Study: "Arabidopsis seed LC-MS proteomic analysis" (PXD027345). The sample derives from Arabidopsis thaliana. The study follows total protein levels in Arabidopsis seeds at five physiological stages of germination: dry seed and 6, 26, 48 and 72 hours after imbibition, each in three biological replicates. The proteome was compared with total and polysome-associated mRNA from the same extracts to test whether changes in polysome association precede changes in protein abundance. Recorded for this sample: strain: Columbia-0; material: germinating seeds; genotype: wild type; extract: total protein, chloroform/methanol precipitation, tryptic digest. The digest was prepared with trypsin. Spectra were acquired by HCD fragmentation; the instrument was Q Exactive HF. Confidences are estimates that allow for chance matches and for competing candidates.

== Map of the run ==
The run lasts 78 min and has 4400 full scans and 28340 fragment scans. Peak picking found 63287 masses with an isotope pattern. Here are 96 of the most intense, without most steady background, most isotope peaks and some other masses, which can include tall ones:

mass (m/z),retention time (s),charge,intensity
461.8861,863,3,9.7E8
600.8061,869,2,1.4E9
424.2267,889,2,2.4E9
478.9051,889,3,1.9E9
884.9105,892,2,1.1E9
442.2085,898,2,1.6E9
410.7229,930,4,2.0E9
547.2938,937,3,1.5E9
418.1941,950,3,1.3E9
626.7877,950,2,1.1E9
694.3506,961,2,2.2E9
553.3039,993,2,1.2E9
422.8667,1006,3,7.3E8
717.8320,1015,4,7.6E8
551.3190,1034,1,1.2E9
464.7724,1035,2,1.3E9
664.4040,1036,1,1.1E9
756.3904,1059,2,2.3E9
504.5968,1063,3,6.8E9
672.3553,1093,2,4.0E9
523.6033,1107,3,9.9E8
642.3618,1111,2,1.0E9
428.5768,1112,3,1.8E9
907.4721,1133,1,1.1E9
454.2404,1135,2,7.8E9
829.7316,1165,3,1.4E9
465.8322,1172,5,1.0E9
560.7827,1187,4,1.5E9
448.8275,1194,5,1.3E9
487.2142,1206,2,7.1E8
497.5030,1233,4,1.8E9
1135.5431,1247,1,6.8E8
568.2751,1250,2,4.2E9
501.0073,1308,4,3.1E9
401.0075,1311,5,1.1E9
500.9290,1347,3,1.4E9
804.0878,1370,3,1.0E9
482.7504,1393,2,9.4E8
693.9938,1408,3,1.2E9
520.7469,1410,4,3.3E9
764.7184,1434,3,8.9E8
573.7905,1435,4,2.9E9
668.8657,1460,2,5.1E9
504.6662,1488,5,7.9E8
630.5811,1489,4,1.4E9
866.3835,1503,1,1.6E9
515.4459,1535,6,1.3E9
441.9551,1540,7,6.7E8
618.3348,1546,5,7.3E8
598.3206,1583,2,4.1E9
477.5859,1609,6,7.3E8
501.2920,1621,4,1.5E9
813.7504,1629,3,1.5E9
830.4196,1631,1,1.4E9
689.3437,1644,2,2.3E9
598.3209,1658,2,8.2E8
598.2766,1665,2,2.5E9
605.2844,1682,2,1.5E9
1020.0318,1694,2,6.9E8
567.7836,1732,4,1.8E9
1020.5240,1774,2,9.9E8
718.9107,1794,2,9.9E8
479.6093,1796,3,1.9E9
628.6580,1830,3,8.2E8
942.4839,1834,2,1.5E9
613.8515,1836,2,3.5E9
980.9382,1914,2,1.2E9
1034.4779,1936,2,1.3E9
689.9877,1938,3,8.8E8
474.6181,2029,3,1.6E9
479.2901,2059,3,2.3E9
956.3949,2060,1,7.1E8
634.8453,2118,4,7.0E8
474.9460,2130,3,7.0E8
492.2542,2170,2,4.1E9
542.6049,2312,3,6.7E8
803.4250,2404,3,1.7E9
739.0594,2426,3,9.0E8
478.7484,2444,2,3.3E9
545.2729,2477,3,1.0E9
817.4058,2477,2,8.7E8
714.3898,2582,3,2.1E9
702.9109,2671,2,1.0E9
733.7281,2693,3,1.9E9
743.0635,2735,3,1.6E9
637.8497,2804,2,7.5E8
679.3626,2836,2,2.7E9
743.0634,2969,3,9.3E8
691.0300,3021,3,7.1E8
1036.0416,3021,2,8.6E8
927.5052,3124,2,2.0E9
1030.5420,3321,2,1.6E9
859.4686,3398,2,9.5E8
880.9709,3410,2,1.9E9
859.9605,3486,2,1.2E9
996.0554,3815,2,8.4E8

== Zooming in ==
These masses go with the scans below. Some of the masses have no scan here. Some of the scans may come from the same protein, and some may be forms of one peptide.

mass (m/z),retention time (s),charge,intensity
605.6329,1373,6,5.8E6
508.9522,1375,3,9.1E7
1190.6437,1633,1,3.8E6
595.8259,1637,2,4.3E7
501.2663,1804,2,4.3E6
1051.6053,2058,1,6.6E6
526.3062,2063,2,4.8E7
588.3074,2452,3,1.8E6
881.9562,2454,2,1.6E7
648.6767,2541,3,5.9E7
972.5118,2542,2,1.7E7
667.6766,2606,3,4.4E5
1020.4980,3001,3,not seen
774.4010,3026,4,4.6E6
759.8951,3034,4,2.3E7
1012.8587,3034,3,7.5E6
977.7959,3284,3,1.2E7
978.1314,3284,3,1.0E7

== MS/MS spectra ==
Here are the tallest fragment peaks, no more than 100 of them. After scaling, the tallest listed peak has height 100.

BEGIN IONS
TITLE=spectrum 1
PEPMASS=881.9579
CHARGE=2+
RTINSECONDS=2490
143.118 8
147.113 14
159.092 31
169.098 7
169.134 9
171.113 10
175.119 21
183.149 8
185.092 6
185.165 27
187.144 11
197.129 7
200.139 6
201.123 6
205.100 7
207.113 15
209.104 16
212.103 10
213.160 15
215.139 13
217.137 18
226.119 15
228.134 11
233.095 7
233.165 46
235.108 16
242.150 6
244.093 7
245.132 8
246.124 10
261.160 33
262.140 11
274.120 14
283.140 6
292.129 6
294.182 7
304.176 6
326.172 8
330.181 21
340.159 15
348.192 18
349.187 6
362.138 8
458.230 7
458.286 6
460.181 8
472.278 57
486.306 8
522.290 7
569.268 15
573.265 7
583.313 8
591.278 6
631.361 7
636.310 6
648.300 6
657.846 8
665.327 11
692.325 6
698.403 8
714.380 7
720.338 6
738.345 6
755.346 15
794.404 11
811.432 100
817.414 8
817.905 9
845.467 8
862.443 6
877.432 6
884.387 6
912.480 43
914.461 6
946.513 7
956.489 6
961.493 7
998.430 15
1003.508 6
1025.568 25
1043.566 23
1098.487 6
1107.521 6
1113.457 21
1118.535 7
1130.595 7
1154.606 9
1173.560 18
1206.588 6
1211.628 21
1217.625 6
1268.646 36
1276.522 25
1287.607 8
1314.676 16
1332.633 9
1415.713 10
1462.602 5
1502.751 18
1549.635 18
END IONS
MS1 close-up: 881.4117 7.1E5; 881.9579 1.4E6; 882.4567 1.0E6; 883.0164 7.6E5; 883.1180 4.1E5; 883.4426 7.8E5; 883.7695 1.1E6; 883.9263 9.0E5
Possible sequences:
- IFSFGGELTPNQPIDK (99%)
Source protein: Thiohydroximate-O-sulfate sulfur/sulfate-lyase (nitrile-forming) NSP2 (NSP2, O49326)
Fragment matches:
147.113: y1
233.165: a2
244.093: int GGE
261.160: b2
262.140: y2
274.120: int SFG-H2O
292.129: int SFG
326.172: int PID
330.181: b3-H2O
340.159: int PNQ
348.192: b3
472.278: y4
583.313: y5-NH3
665.327: int PNQPID
714.380: y6
720.338: b7-H2O
738.345: b7
794.404: y7-NH3
811.432: y7
912.480: y8
1025.568: y9
1154.606: y10
1211.628: y11
1268.646: y12
1415.713: y13
1502.751: y14

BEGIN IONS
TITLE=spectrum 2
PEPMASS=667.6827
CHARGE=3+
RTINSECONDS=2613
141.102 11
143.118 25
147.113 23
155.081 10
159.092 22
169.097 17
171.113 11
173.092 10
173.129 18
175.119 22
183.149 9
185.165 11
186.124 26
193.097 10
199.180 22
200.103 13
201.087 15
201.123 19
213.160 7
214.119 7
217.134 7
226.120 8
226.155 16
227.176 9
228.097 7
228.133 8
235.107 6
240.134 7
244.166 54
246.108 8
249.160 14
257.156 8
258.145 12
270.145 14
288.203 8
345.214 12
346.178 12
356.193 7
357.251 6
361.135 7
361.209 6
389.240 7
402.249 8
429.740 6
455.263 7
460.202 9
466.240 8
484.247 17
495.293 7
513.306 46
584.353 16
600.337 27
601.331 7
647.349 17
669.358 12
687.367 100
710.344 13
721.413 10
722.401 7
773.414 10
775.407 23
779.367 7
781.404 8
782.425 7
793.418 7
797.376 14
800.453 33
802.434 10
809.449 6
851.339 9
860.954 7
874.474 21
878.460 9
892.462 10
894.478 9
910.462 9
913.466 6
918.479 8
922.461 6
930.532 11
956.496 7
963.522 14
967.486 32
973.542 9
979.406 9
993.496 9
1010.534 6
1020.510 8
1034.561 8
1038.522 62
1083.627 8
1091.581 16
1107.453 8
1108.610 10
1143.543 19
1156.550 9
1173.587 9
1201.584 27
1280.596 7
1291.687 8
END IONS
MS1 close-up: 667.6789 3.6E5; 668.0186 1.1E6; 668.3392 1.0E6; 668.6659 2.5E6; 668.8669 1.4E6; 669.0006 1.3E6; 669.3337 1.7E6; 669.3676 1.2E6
Possible sequences:
- [+57.0215]-STDVLHSLGAYISSPATPK (70%)
Source protein: Thiohydroximate-O-sulfate sulfur/sulfate-lyase (nitrile-forming) NSP2 (NSP2, O49326), if the peptide is right
Fragment matches:
141.102: int PA-CO
143.118: int LG-CO
147.113: y1
155.081: int AT-H2O
169.097: int PA
171.113: int LG
173.092: int AT
173.129: int SL-CO
185.165: int VL-CO
201.123: int SL
213.160: int VL
226.155: y2-H2O
228.097: b2-H2O
235.107: int AY
240.134: int SLG-H2O
244.166: y2
246.108: b2
257.156: y5(2+)
258.145: int SLG
270.145: int PAT
345.214: y3
361.135: b3
460.202: b4
484.247: b9(2+)
495.293: y5-H2O
513.306: y5
600.337: y6
669.358: y7-H2O
687.367: y7
710.344: b6
779.367: b7-H2O
797.376: b7
800.453: y8
878.460: y17(2+)
892.462: b8-H2O
910.462: b8
963.522: y9
967.486: b9
1010.534: a10
1020.510: b10-H2O
1034.561: y10
1038.522: b10
1091.581: y11
1173.587: a11
1201.584: b11
1291.687: y13

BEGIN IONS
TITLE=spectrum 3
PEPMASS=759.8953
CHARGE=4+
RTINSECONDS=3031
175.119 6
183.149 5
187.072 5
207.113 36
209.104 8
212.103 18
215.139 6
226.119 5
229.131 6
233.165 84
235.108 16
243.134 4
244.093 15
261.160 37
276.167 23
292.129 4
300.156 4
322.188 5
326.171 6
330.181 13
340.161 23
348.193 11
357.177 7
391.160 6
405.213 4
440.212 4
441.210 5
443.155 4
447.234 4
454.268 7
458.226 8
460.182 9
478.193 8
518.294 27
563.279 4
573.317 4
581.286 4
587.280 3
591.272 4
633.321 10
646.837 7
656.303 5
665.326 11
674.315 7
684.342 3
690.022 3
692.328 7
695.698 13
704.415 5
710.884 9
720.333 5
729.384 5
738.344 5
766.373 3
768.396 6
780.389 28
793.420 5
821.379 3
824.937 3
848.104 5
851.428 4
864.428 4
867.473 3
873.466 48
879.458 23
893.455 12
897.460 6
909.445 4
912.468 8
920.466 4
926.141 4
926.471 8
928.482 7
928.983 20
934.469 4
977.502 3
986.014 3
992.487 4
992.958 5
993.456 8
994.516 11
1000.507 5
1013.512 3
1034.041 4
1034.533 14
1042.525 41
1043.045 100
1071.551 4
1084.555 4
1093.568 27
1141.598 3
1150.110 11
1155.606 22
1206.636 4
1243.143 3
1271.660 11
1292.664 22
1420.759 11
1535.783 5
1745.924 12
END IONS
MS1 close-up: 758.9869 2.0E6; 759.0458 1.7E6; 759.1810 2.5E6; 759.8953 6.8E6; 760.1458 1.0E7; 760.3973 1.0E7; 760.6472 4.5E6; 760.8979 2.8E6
Compared with scan 1, the neutral mass is about 1273.65 Da heavier. The peaks in common include scan 1's b2, b3 and b7. Moved by the same mass: scan 1's y1 to 1420.759 (y11 here), y2 to 1535.783 (y12 here), y4 to 1745.924 (y14 here).
Possible sequences:
- IFSFGGELTPNQPIDKHLYVFDLETR (99%)
Source protein: Thiohydroximate-O-sulfate sulfur/sulfate-lyase (nitrile-forming) NSP2 (NSP2, O49326)
Fragment matches:
175.119: y1
187.072: int GE
207.113: int FS-CO
212.103: int PN
215.139: int LT
226.119: int QP
233.165: a2
235.108: int FS
243.134: int EL
244.093: int GGE
261.160: b2
276.167: y2
292.129: int SFG
300.156: int GEL
326.171: int PID
330.181: b3-H2O
340.161: int PNQ
348.193: b3
357.177: int GGEL
391.160: int FGGE
405.213: y3
441.210: int TPNQ
454.268: int PIDK
518.294: y4
633.321: y5
646.837: y10(2+)
665.326: int PNQPID
695.698: y17(3+)
710.884: y11(2+)
720.333: b7-H2O
729.384: y18(3+)
738.344: b7
768.396: y12(2+)
780.389: y6
824.937: y13(2+)
848.104: y22(3+)
851.428: b8
873.466: y14(2+)
879.458: y7
926.141: y24(3+)
926.471: y24(3+) isotope
928.482: y15-H2O(2+)
928.983: y15-NH3(2+)
934.469: b9-H2O
994.516: y16(2+)
1034.041: y17-H2O(2+)
1034.533: y17-NH3(2+)
1042.525: y8
1043.045: y17(2+)
1084.555: y18-H2O(2+)
1093.568: y18(2+)
1141.598: y19-NH3(2+)
1150.110: y19(2+)
1155.606: y9
1243.143: y21(2+)
1271.660: y22(2+)
1292.664: y10
1420.759: y11
1535.783: y12
1745.924: y14

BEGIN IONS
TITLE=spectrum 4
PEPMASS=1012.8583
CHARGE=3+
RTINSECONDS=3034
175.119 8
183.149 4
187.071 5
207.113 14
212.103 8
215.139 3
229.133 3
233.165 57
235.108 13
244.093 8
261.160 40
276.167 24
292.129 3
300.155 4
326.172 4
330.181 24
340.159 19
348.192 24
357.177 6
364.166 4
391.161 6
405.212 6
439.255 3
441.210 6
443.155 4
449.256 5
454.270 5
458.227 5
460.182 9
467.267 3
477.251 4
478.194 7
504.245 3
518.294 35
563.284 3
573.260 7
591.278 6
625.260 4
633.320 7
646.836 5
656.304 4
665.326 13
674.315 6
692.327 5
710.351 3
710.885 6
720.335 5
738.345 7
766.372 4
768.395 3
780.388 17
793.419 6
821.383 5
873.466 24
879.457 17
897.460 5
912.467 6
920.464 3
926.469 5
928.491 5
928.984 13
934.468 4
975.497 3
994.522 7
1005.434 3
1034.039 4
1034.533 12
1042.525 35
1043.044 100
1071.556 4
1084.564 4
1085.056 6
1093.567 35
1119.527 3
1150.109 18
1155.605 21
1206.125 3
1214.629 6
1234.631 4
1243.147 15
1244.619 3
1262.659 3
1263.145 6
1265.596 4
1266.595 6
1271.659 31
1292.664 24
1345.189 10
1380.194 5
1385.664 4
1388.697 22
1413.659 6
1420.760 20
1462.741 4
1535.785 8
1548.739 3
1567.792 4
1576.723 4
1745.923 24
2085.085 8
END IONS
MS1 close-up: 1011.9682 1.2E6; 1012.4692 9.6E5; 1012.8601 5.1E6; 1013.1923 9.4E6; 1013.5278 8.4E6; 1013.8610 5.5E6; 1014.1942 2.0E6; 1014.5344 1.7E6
The same neutral mass as scan 3, at another charge and at about the same time. The peaks in common include that scan's y14, y14(2+), y16(2+), y17(2+), y18(2+), y19(2+), y21(2+) and y22(2+).
Possible sequences:
- IFSFGGELTPNQPIDKHLYVFDLETR (99%)
Source protein: Thiohydroximate-O-sulfate sulfur/sulfate-lyase (nitrile-forming) NSP2 (NSP2, O49326)
Fragment matches:
175.119: y1
187.071: int GE
207.113: int FS-CO
212.103: int PN
215.139: int LT
233.165: a2
235.108: int FS
244.093: int GGE
261.160: b2
276.167: y2
292.129: int SFG
300.155: int GEL
326.172: int PID
330.181: b3-H2O
340.159: int PNQ
348.192: b3
357.177: int GGEL
391.161: int FGGE
405.212: y3
441.210: int TPNQ
454.270: int PIDK
477.251: b4-H2O
518.294: y4
633.320: y5
646.836: y10(2+)
665.326: int PNQPID
710.351: a7
710.885: y11(2+)
720.335: b7-H2O
738.345: b7
768.395: y12(2+)
780.388: y6
873.466: y14(2+)
879.457: y7
928.491: y15-H2O(2+)
928.984: y15-NH3(2+)
934.468: b9-H2O
994.522: y16(2+)
1034.039: y17-H2O(2+)
1034.533: y17-NH3(2+)
1042.525: y8
1043.044: y17(2+)
1084.564: y18-H2O(2+)
1085.056: y18-NH3(2+)
1093.567: y18(2+)
1150.109: y19(2+)
1155.605: y9
1206.125: y20-NH3(2+)
1214.629: y20(2+)
1234.631: y21-NH3(2+)
1243.147: y21(2+)
1263.145: y22-NH3(2+)
1271.659: y22(2+)
1292.664: y10
1345.189: y23(2+)
1380.194: y24-NH3(2+)
1388.697: b13
1420.760: y11
1535.785: y12
1745.923: y14
2085.085: y17

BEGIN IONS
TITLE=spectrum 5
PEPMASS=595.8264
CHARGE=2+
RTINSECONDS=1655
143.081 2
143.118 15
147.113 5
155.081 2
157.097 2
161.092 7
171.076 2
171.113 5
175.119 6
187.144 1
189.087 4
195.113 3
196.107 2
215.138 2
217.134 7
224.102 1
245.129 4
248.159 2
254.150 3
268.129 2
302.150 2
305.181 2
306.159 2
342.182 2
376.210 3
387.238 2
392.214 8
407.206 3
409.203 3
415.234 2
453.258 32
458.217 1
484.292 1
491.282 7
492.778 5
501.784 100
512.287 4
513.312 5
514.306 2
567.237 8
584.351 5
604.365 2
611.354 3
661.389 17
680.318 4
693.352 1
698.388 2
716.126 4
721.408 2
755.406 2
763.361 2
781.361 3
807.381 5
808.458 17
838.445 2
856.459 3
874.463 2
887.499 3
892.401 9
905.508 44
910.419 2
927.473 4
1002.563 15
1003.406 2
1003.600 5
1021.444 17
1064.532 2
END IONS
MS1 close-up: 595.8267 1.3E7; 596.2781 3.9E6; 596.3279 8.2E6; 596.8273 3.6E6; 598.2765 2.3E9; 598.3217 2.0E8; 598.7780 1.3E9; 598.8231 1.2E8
Possible sequences:
- TSPPFGIVSGTK (99%)
Source protein: Thiohydroximate-O-sulfate sulfur/sulfate-lyase (nitrile-forming) NSP2 (NSP2, O49326)
Fragment matches:
143.118: int GI-CO
147.113: y1
161.092: a2
171.076: b2-H2O
171.113: int GI
189.087: b2
195.113: int PP
217.134: int PF-CO
245.129: int PF
248.159: y2
268.129: b3-H2O
302.150: int PFG
305.181: y3
342.182: int PPF
392.214: y4
415.234: int PFGI
453.258: y9(2+)
491.282: y5
492.778: y10-H2O(2+)
501.784: y10(2+)
512.287: int PPFGI
514.306: int PFGIV
604.365: y6
611.354: int PPFGIV
661.389: y7
808.458: y8
887.499: y9-H2O
905.508: y9
1002.563: y10

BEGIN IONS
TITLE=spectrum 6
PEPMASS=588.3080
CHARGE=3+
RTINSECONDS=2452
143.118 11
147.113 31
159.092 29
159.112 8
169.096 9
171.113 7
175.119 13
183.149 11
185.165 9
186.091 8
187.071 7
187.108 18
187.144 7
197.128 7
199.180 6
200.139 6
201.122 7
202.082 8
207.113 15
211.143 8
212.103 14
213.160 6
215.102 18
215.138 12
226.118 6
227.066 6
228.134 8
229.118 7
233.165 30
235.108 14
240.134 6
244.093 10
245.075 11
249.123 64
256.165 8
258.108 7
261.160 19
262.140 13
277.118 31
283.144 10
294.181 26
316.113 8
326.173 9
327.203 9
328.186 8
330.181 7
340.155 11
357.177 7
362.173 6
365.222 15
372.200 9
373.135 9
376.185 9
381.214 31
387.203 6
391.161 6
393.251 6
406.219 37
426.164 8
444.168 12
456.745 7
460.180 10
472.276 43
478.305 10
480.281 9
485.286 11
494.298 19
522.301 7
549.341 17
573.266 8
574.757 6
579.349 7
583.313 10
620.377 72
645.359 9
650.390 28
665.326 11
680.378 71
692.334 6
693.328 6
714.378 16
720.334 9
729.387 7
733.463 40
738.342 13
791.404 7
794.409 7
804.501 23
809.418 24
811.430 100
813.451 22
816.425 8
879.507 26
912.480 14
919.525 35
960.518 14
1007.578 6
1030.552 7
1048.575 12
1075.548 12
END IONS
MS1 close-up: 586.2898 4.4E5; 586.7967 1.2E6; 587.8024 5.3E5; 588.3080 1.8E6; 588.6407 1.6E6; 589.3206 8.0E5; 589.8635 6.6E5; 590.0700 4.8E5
The same neutral mass as scan 1, in a different charge state. Shared peaks include that scan's b2, b7, y1, y2, y4, y6, y7 and y8.
Possible sequences:
- IFSFGGELTPNQPIDK (99%)
Source protein: Thiohydroximate-O-sulfate sulfur/sulfate-lyase (nitrile-forming) NSP2 (NSP2, O49326)
Fragment matches:
147.113: y1
233.165: a2
244.093: int GGE
261.160: b2
262.140: y2
326.173: int PID
330.181: b3-H2O
357.177: int GGEL
391.161: int FGGE
406.219: y7(2+)
456.745: y8(2+)
472.276: y4
583.313: y5-NH3
665.326: int PNQPID
714.378: y6
720.334: b7-H2O
738.342: b7
794.409: y7-NH3
811.430: y7
912.480: y8

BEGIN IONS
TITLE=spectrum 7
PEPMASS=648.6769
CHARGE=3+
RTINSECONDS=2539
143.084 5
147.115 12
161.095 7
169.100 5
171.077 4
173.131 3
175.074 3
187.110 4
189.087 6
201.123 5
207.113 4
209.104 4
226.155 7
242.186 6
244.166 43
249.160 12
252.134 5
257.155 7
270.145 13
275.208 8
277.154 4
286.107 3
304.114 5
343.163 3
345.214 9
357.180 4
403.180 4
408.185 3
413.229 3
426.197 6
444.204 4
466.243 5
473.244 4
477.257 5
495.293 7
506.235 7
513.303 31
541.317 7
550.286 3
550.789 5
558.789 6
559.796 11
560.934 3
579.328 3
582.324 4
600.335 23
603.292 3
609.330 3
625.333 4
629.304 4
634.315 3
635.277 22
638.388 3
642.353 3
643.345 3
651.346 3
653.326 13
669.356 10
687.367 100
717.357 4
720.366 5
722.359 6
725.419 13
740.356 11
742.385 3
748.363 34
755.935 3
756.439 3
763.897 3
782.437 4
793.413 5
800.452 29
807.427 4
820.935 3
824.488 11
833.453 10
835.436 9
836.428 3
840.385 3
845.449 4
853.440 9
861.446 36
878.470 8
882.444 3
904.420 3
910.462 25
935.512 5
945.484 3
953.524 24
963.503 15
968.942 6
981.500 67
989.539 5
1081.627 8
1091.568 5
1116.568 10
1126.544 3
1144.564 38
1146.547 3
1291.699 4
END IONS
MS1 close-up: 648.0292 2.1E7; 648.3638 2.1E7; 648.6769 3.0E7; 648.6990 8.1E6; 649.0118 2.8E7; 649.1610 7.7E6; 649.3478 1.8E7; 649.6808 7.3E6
Possible sequences:
- STDVLHSLGAYISSPATPK (99%)
Source protein: Thiohydroximate-O-sulfate sulfur/sulfate-lyase (nitrile-forming) NSP2 (NSP2, O49326)
Fragment matches:
147.115: y1
161.095: a2
171.077: b2-H2O
189.087: b2
201.123: int SL
226.155: y2-H2O
244.166: y2
249.160: int YI-CO
252.134: int PAT-H2O
257.155: y5(2+)
270.145: int PAT
277.154: int YI
286.107: b3-H2O
304.114: b3
343.163: int SSPA
345.214: y3
403.180: b4
495.293: y5-H2O
513.303: y5
582.324: y6-H2O
600.335: y6
625.333: a6
653.326: b6
669.356: y7-H2O
687.367: y7
740.356: b7
782.437: y8-H2O
800.452: y8
835.436: b8-H2O
853.440: b8
878.470: y17(2+)
910.462: b9
981.500: b10
1091.568: y11
1116.568: a11
1126.544: b11-H2O
1144.564: b11
1291.699: y13

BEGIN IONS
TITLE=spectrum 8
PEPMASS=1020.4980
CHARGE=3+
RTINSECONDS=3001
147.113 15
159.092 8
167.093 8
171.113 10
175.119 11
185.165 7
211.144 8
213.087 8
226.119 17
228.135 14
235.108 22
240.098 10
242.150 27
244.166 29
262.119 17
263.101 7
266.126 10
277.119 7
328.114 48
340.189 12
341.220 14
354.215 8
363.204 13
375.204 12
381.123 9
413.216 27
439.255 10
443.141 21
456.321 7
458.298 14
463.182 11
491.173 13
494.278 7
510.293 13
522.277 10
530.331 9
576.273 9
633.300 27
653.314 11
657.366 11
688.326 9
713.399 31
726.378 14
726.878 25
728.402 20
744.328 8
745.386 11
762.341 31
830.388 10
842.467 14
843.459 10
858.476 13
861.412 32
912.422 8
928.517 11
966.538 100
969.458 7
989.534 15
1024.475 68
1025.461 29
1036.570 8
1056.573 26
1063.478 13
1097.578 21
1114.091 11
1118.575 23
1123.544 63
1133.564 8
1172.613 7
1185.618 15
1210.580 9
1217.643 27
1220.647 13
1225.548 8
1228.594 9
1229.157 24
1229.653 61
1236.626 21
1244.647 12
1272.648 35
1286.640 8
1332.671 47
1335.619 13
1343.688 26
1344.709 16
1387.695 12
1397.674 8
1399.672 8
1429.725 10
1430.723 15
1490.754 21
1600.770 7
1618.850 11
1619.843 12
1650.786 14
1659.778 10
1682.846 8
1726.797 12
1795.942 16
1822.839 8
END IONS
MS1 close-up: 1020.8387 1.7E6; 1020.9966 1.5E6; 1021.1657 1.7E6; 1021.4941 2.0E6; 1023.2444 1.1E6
Possible sequences:
- KTLLGAEEFEVDPDDYIVYVEGYHEK picked at isotope +1 (99%)
Source protein: Thiohydroximate-O-sulfate sulfur/sulfate-lyase (nitrile-forming) NSP2 (NSP2, O49326)
Fragment matches:
147.113: y1
242.150: int LGA
328.114: int DPD
413.216: y3
443.141: int DPDD
456.321: b4
576.273: y4
633.300: y5
744.328: y6-H2O
762.341: y6
830.388: b15(2+)
842.467: b8
861.412: y7
989.534: b9
1024.475: y8
1118.575: b10
1123.544: y9
1217.643: b11
1236.626: y10
1332.671: b12
1429.725: b13
1430.723: b13 isotope
1659.778: b15
1726.797: y14
1822.839: b16

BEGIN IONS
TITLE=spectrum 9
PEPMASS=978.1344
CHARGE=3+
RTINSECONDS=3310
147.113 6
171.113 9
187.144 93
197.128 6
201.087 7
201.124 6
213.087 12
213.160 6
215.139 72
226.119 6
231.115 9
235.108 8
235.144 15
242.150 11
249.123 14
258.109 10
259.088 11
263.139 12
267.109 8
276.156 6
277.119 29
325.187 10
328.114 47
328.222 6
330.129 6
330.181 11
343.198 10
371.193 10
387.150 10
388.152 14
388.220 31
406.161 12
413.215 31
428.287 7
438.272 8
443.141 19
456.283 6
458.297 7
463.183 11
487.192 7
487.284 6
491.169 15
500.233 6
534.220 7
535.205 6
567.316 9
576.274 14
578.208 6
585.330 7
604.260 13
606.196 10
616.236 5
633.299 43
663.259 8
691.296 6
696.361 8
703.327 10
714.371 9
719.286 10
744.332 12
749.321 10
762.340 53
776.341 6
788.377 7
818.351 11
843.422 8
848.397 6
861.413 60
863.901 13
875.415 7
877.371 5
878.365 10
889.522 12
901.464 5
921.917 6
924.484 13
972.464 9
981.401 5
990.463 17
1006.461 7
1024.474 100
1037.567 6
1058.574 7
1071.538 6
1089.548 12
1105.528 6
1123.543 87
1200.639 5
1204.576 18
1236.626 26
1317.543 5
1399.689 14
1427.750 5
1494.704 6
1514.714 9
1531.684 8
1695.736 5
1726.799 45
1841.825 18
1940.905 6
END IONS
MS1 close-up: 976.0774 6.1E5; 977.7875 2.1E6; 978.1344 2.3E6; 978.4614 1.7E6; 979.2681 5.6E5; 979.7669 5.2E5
Possible sequences:
- TLLGAEEFEVDPDDYIVYVEGYHEK picked at isotope +2 (99%)
Source protein: Thiohydroximate-O-sulfate sulfur/sulfate-lyase (nitrile-forming) NSP2 (NSP2, O49326)
Fragment matches:
147.113: y1
171.113: int LG
187.144: a2
197.128: b2-H2O
201.087: int AE
213.087: int DP
213.160: int IV
215.139: b2
235.144: int VY-CO
242.150: int LGA
249.123: int EF-CO
258.109: int GAE
263.139: int VY
267.109: int HE
276.156: y2
277.119: int EF
328.114: int DPD
328.222: b3
330.129: int AEE
371.193: int LGAE
387.150: int GAEE
388.152: int EEF-H2O
406.161: int EEF
413.215: y3
428.287: a5
438.272: b5-H2O
443.141: int DPDD
456.283: b5
487.192: int EGYH
535.205: int EEFE
567.316: b6-H2O
576.274: y4
585.330: b6
604.260: int PDDYI
633.299: y5
696.361: b7-H2O
703.327: int PDDYIV
714.371: b7
744.332: y6-H2O
762.340: y6
843.422: b8-H2O
861.413: y7
863.901: y14(2+)
972.464: b9-H2O
1006.461: y8-H2O
1024.474: y8
1071.538: b10-H2O
1089.548: b10
1105.528: y9-H2O
1123.543: y9
1204.576: b11
1236.626: y10
1399.689: y11
1514.714: y12
1531.684: b14
1726.799: y14
1841.825: y15
1940.905: y16

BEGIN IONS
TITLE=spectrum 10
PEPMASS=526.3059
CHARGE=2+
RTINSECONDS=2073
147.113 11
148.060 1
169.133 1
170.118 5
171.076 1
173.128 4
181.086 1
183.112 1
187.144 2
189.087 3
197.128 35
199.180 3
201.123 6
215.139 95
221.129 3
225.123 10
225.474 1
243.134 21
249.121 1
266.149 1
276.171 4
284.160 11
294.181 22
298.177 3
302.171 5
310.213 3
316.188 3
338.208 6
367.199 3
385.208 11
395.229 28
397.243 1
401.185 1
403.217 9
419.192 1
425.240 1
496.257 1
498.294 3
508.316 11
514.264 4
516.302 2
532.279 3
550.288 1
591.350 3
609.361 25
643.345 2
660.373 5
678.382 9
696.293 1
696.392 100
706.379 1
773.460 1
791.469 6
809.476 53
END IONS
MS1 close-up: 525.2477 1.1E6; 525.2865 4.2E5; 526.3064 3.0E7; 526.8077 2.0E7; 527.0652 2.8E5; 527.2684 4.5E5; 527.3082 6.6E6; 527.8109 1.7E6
Possible sequences:
- EIISTLTFK (99%)
Source protein: Thiohydroximate-O-sulfate sulfur/sulfate-lyase (nitrile-forming) NSP2 (NSP2, O49326)
Fragment matches:
147.113: y1
171.076: int ST-H2O
173.128: int IS-CO
183.112: int IS-H2O
189.087: int ST
201.123: int IS
215.139: a2
221.129: int TF-CO
225.123: b2-H2O
243.134: b2
249.121: int TF
276.171: y2-H2O
284.160: int IST-H2O
294.181: y2
298.177: int TLT-H2O
302.171: int IST
316.188: int TLT
338.208: b3-H2O
395.229: y3
403.217: int STLT
425.240: b4-H2O
508.316: y4
591.350: y5-H2O
609.361: y5
678.382: y6-H2O
696.392: y6
791.469: y7-H2O
809.476: y7

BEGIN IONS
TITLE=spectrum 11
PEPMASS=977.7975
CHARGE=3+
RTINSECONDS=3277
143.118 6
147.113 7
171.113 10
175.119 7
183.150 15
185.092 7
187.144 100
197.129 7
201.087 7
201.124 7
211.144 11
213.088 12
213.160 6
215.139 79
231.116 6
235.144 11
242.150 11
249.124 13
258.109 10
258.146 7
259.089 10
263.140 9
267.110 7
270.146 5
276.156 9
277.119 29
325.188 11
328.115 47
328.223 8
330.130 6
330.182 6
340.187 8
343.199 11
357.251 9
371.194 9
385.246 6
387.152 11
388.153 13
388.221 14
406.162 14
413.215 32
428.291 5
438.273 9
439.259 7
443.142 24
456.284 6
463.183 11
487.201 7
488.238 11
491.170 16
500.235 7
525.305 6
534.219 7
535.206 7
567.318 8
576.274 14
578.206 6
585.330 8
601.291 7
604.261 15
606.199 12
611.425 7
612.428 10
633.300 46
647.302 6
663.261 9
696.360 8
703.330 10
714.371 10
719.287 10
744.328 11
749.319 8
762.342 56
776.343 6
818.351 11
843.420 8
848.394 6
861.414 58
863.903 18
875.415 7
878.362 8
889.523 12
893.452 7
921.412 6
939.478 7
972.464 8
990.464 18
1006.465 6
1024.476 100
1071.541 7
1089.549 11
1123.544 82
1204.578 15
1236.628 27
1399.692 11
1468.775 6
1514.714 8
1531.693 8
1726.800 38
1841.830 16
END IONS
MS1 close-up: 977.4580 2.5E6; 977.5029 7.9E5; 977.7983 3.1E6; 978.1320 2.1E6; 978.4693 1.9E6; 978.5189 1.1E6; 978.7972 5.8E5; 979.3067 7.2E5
Possible sequences:
- TLLGAEEFEVDPDDYIVYVEGYHEK picked at isotope +1 (99%)
Source protein: Thiohydroximate-O-sulfate sulfur/sulfate-lyase (nitrile-forming) NSP2 (NSP2, O49326)
Fragment matches:
143.118: int LG-CO
147.113: y1
171.113: int LG
185.092: int DP-CO
187.144: a2
197.129: b2-H2O
201.087: int AE
213.088: int DP
213.160: int IV
215.139: b2
235.144: int VY-CO
242.150: int LGA
249.124: int EF-CO
258.109: int GAE
258.146: y2-H2O
263.140: int VY
267.110: int HE
276.156: y2
277.119: int EF
328.115: int DPD
328.223: b3
330.130: int AEE
357.251: a4
371.194: int LGAE
385.246: b4
387.152: int GAEE
388.153: int EEF-H2O
406.162: int EEF
413.215: y3
428.291: a5
438.273: b5-H2O
443.142: int DPDD
456.284: b5
535.206: int EEFE
567.318: b6-H2O
576.274: y4
585.330: b6
604.261: int PDDYI
633.300: y5
696.360: b7-H2O
703.330: int PDDYIV
714.371: b7
744.328: y6-H2O
762.342: y6
843.420: b8-H2O
861.414: y7
863.903: y14(2+)
921.412: y15(2+)
972.464: b9-H2O
1006.465: y8-H2O
1024.476: y8
1071.541: b10-H2O
1089.549: b10
1123.544: y9
1204.578: b11
1236.628: y10
1399.692: y11
1514.714: y12
1531.693: b14
1726.800: y14
1841.830: y15

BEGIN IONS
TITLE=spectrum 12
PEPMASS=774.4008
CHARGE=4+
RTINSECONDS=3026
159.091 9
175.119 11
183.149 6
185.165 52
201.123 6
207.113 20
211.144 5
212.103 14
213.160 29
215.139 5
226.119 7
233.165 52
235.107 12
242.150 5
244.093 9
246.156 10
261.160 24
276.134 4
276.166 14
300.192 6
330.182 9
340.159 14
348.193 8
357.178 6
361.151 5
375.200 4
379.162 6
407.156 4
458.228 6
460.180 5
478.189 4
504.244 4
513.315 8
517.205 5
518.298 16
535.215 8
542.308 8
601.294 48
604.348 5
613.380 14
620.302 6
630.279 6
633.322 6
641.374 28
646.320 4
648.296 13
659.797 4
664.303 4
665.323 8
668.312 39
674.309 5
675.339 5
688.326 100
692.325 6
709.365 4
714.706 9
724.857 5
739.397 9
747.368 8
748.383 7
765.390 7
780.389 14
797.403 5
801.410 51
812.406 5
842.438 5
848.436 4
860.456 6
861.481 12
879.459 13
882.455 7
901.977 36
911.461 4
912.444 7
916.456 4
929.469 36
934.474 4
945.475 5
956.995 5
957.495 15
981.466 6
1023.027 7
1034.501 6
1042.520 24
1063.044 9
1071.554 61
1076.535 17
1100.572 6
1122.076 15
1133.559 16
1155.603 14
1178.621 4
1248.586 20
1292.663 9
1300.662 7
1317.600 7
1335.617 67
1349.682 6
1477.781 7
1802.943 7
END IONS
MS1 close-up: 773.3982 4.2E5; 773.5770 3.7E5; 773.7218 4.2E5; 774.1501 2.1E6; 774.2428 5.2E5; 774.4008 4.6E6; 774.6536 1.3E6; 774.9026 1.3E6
Compared with scan 4, this peptide measures about 58.02 Da heavier. Shared peaks include scan 4's y2, y4, y5, y6, y7, y8, y9 and y10. Shifted by that mass, divided by the ion's charge: scan 4's y12(2+) to 797.403, y22(2+) to 1300.662.
Possible sequences:
- IFSFGGELTPNQPIDK[+58.0055]HLYVFDLETR (70%)
Source protein: Thiohydroximate-O-sulfate sulfur/sulfate-lyase (nitrile-forming) NSP2 (NSP2, O49326), if the peptide is right
Fragment matches:
175.119: y1
233.165: a2
244.093: int GGE
261.160: b2
276.166: y2
330.182: b3-H2O
340.159: int PNQ
348.193: b3
357.178: int GGEL
518.298: y4
633.322: y5
665.323: int PNQPID
780.389: y6
797.403: y12(2+)
848.436: y21(3+)
879.459: y7
916.456: y23(3+)
934.474: b9-H2O
945.475: y24(3+)
957.495: y15-H2O(2+)
1042.520: y8
1063.044: y17-H2O(2+)
1155.603: y9
1292.663: y10
1300.662: y22(2+)

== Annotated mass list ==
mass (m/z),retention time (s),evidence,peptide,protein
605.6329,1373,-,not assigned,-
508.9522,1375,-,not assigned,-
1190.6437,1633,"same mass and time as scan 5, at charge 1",TSPPFGIVSGTK,NSP2
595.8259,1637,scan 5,TSPPFGIVSGTK,NSP2
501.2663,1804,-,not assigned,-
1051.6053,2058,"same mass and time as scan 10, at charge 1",EIISTLTFK,NSP2
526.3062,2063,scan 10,EIISTLTFK,NSP2
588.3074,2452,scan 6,IFSFGGELTPNQPIDK,NSP2
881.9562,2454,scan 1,IFSFGGELTPNQPIDK,NSP2
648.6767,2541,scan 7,STDVLHSLGAYISSPATPK,NSP2
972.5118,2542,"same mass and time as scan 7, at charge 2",STDVLHSLGAYISSPATPK,NSP2
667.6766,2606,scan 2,[+57.0215]-STDVLHSLGAYISSPATPK (uncertain),"NSP2, if the peptide is right"
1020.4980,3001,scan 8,KTLLGAEEFEVDPDDYIVYVEGYHEK picked at isotope +1,NSP2
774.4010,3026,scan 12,IFSFGGELTPNQPIDK[+58.0055]HLYVFDLETR (uncertain),"NSP2, if the peptide is right"
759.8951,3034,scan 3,IFSFGGELTPNQPIDKHLYVFDLETR,NSP2
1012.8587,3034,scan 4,IFSFGGELTPNQPIDKHLYVFDLETR,NSP2
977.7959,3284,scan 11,TLLGAEEFEVDPDDYIVYVEGYHEK picked at isotope +1,NSP2
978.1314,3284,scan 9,TLLGAEEFEVDPDDYIVYVEGYHEK picked at isotope +2,NSP2

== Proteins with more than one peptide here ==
- Scans 1, 3, 4, 5, 6, 7, 8, 9, 10 and 11: 7 peptides of Thiohydroximate-O-sulfate sulfur/sulfate-lyase (nitrile-forming) NSP2 (NSP2, O49326). These scans cover residues 58-83, 91-99, 105-116, 131-149 and 179-204 of its 471 residues. Scans 2 and 12 may belong here too.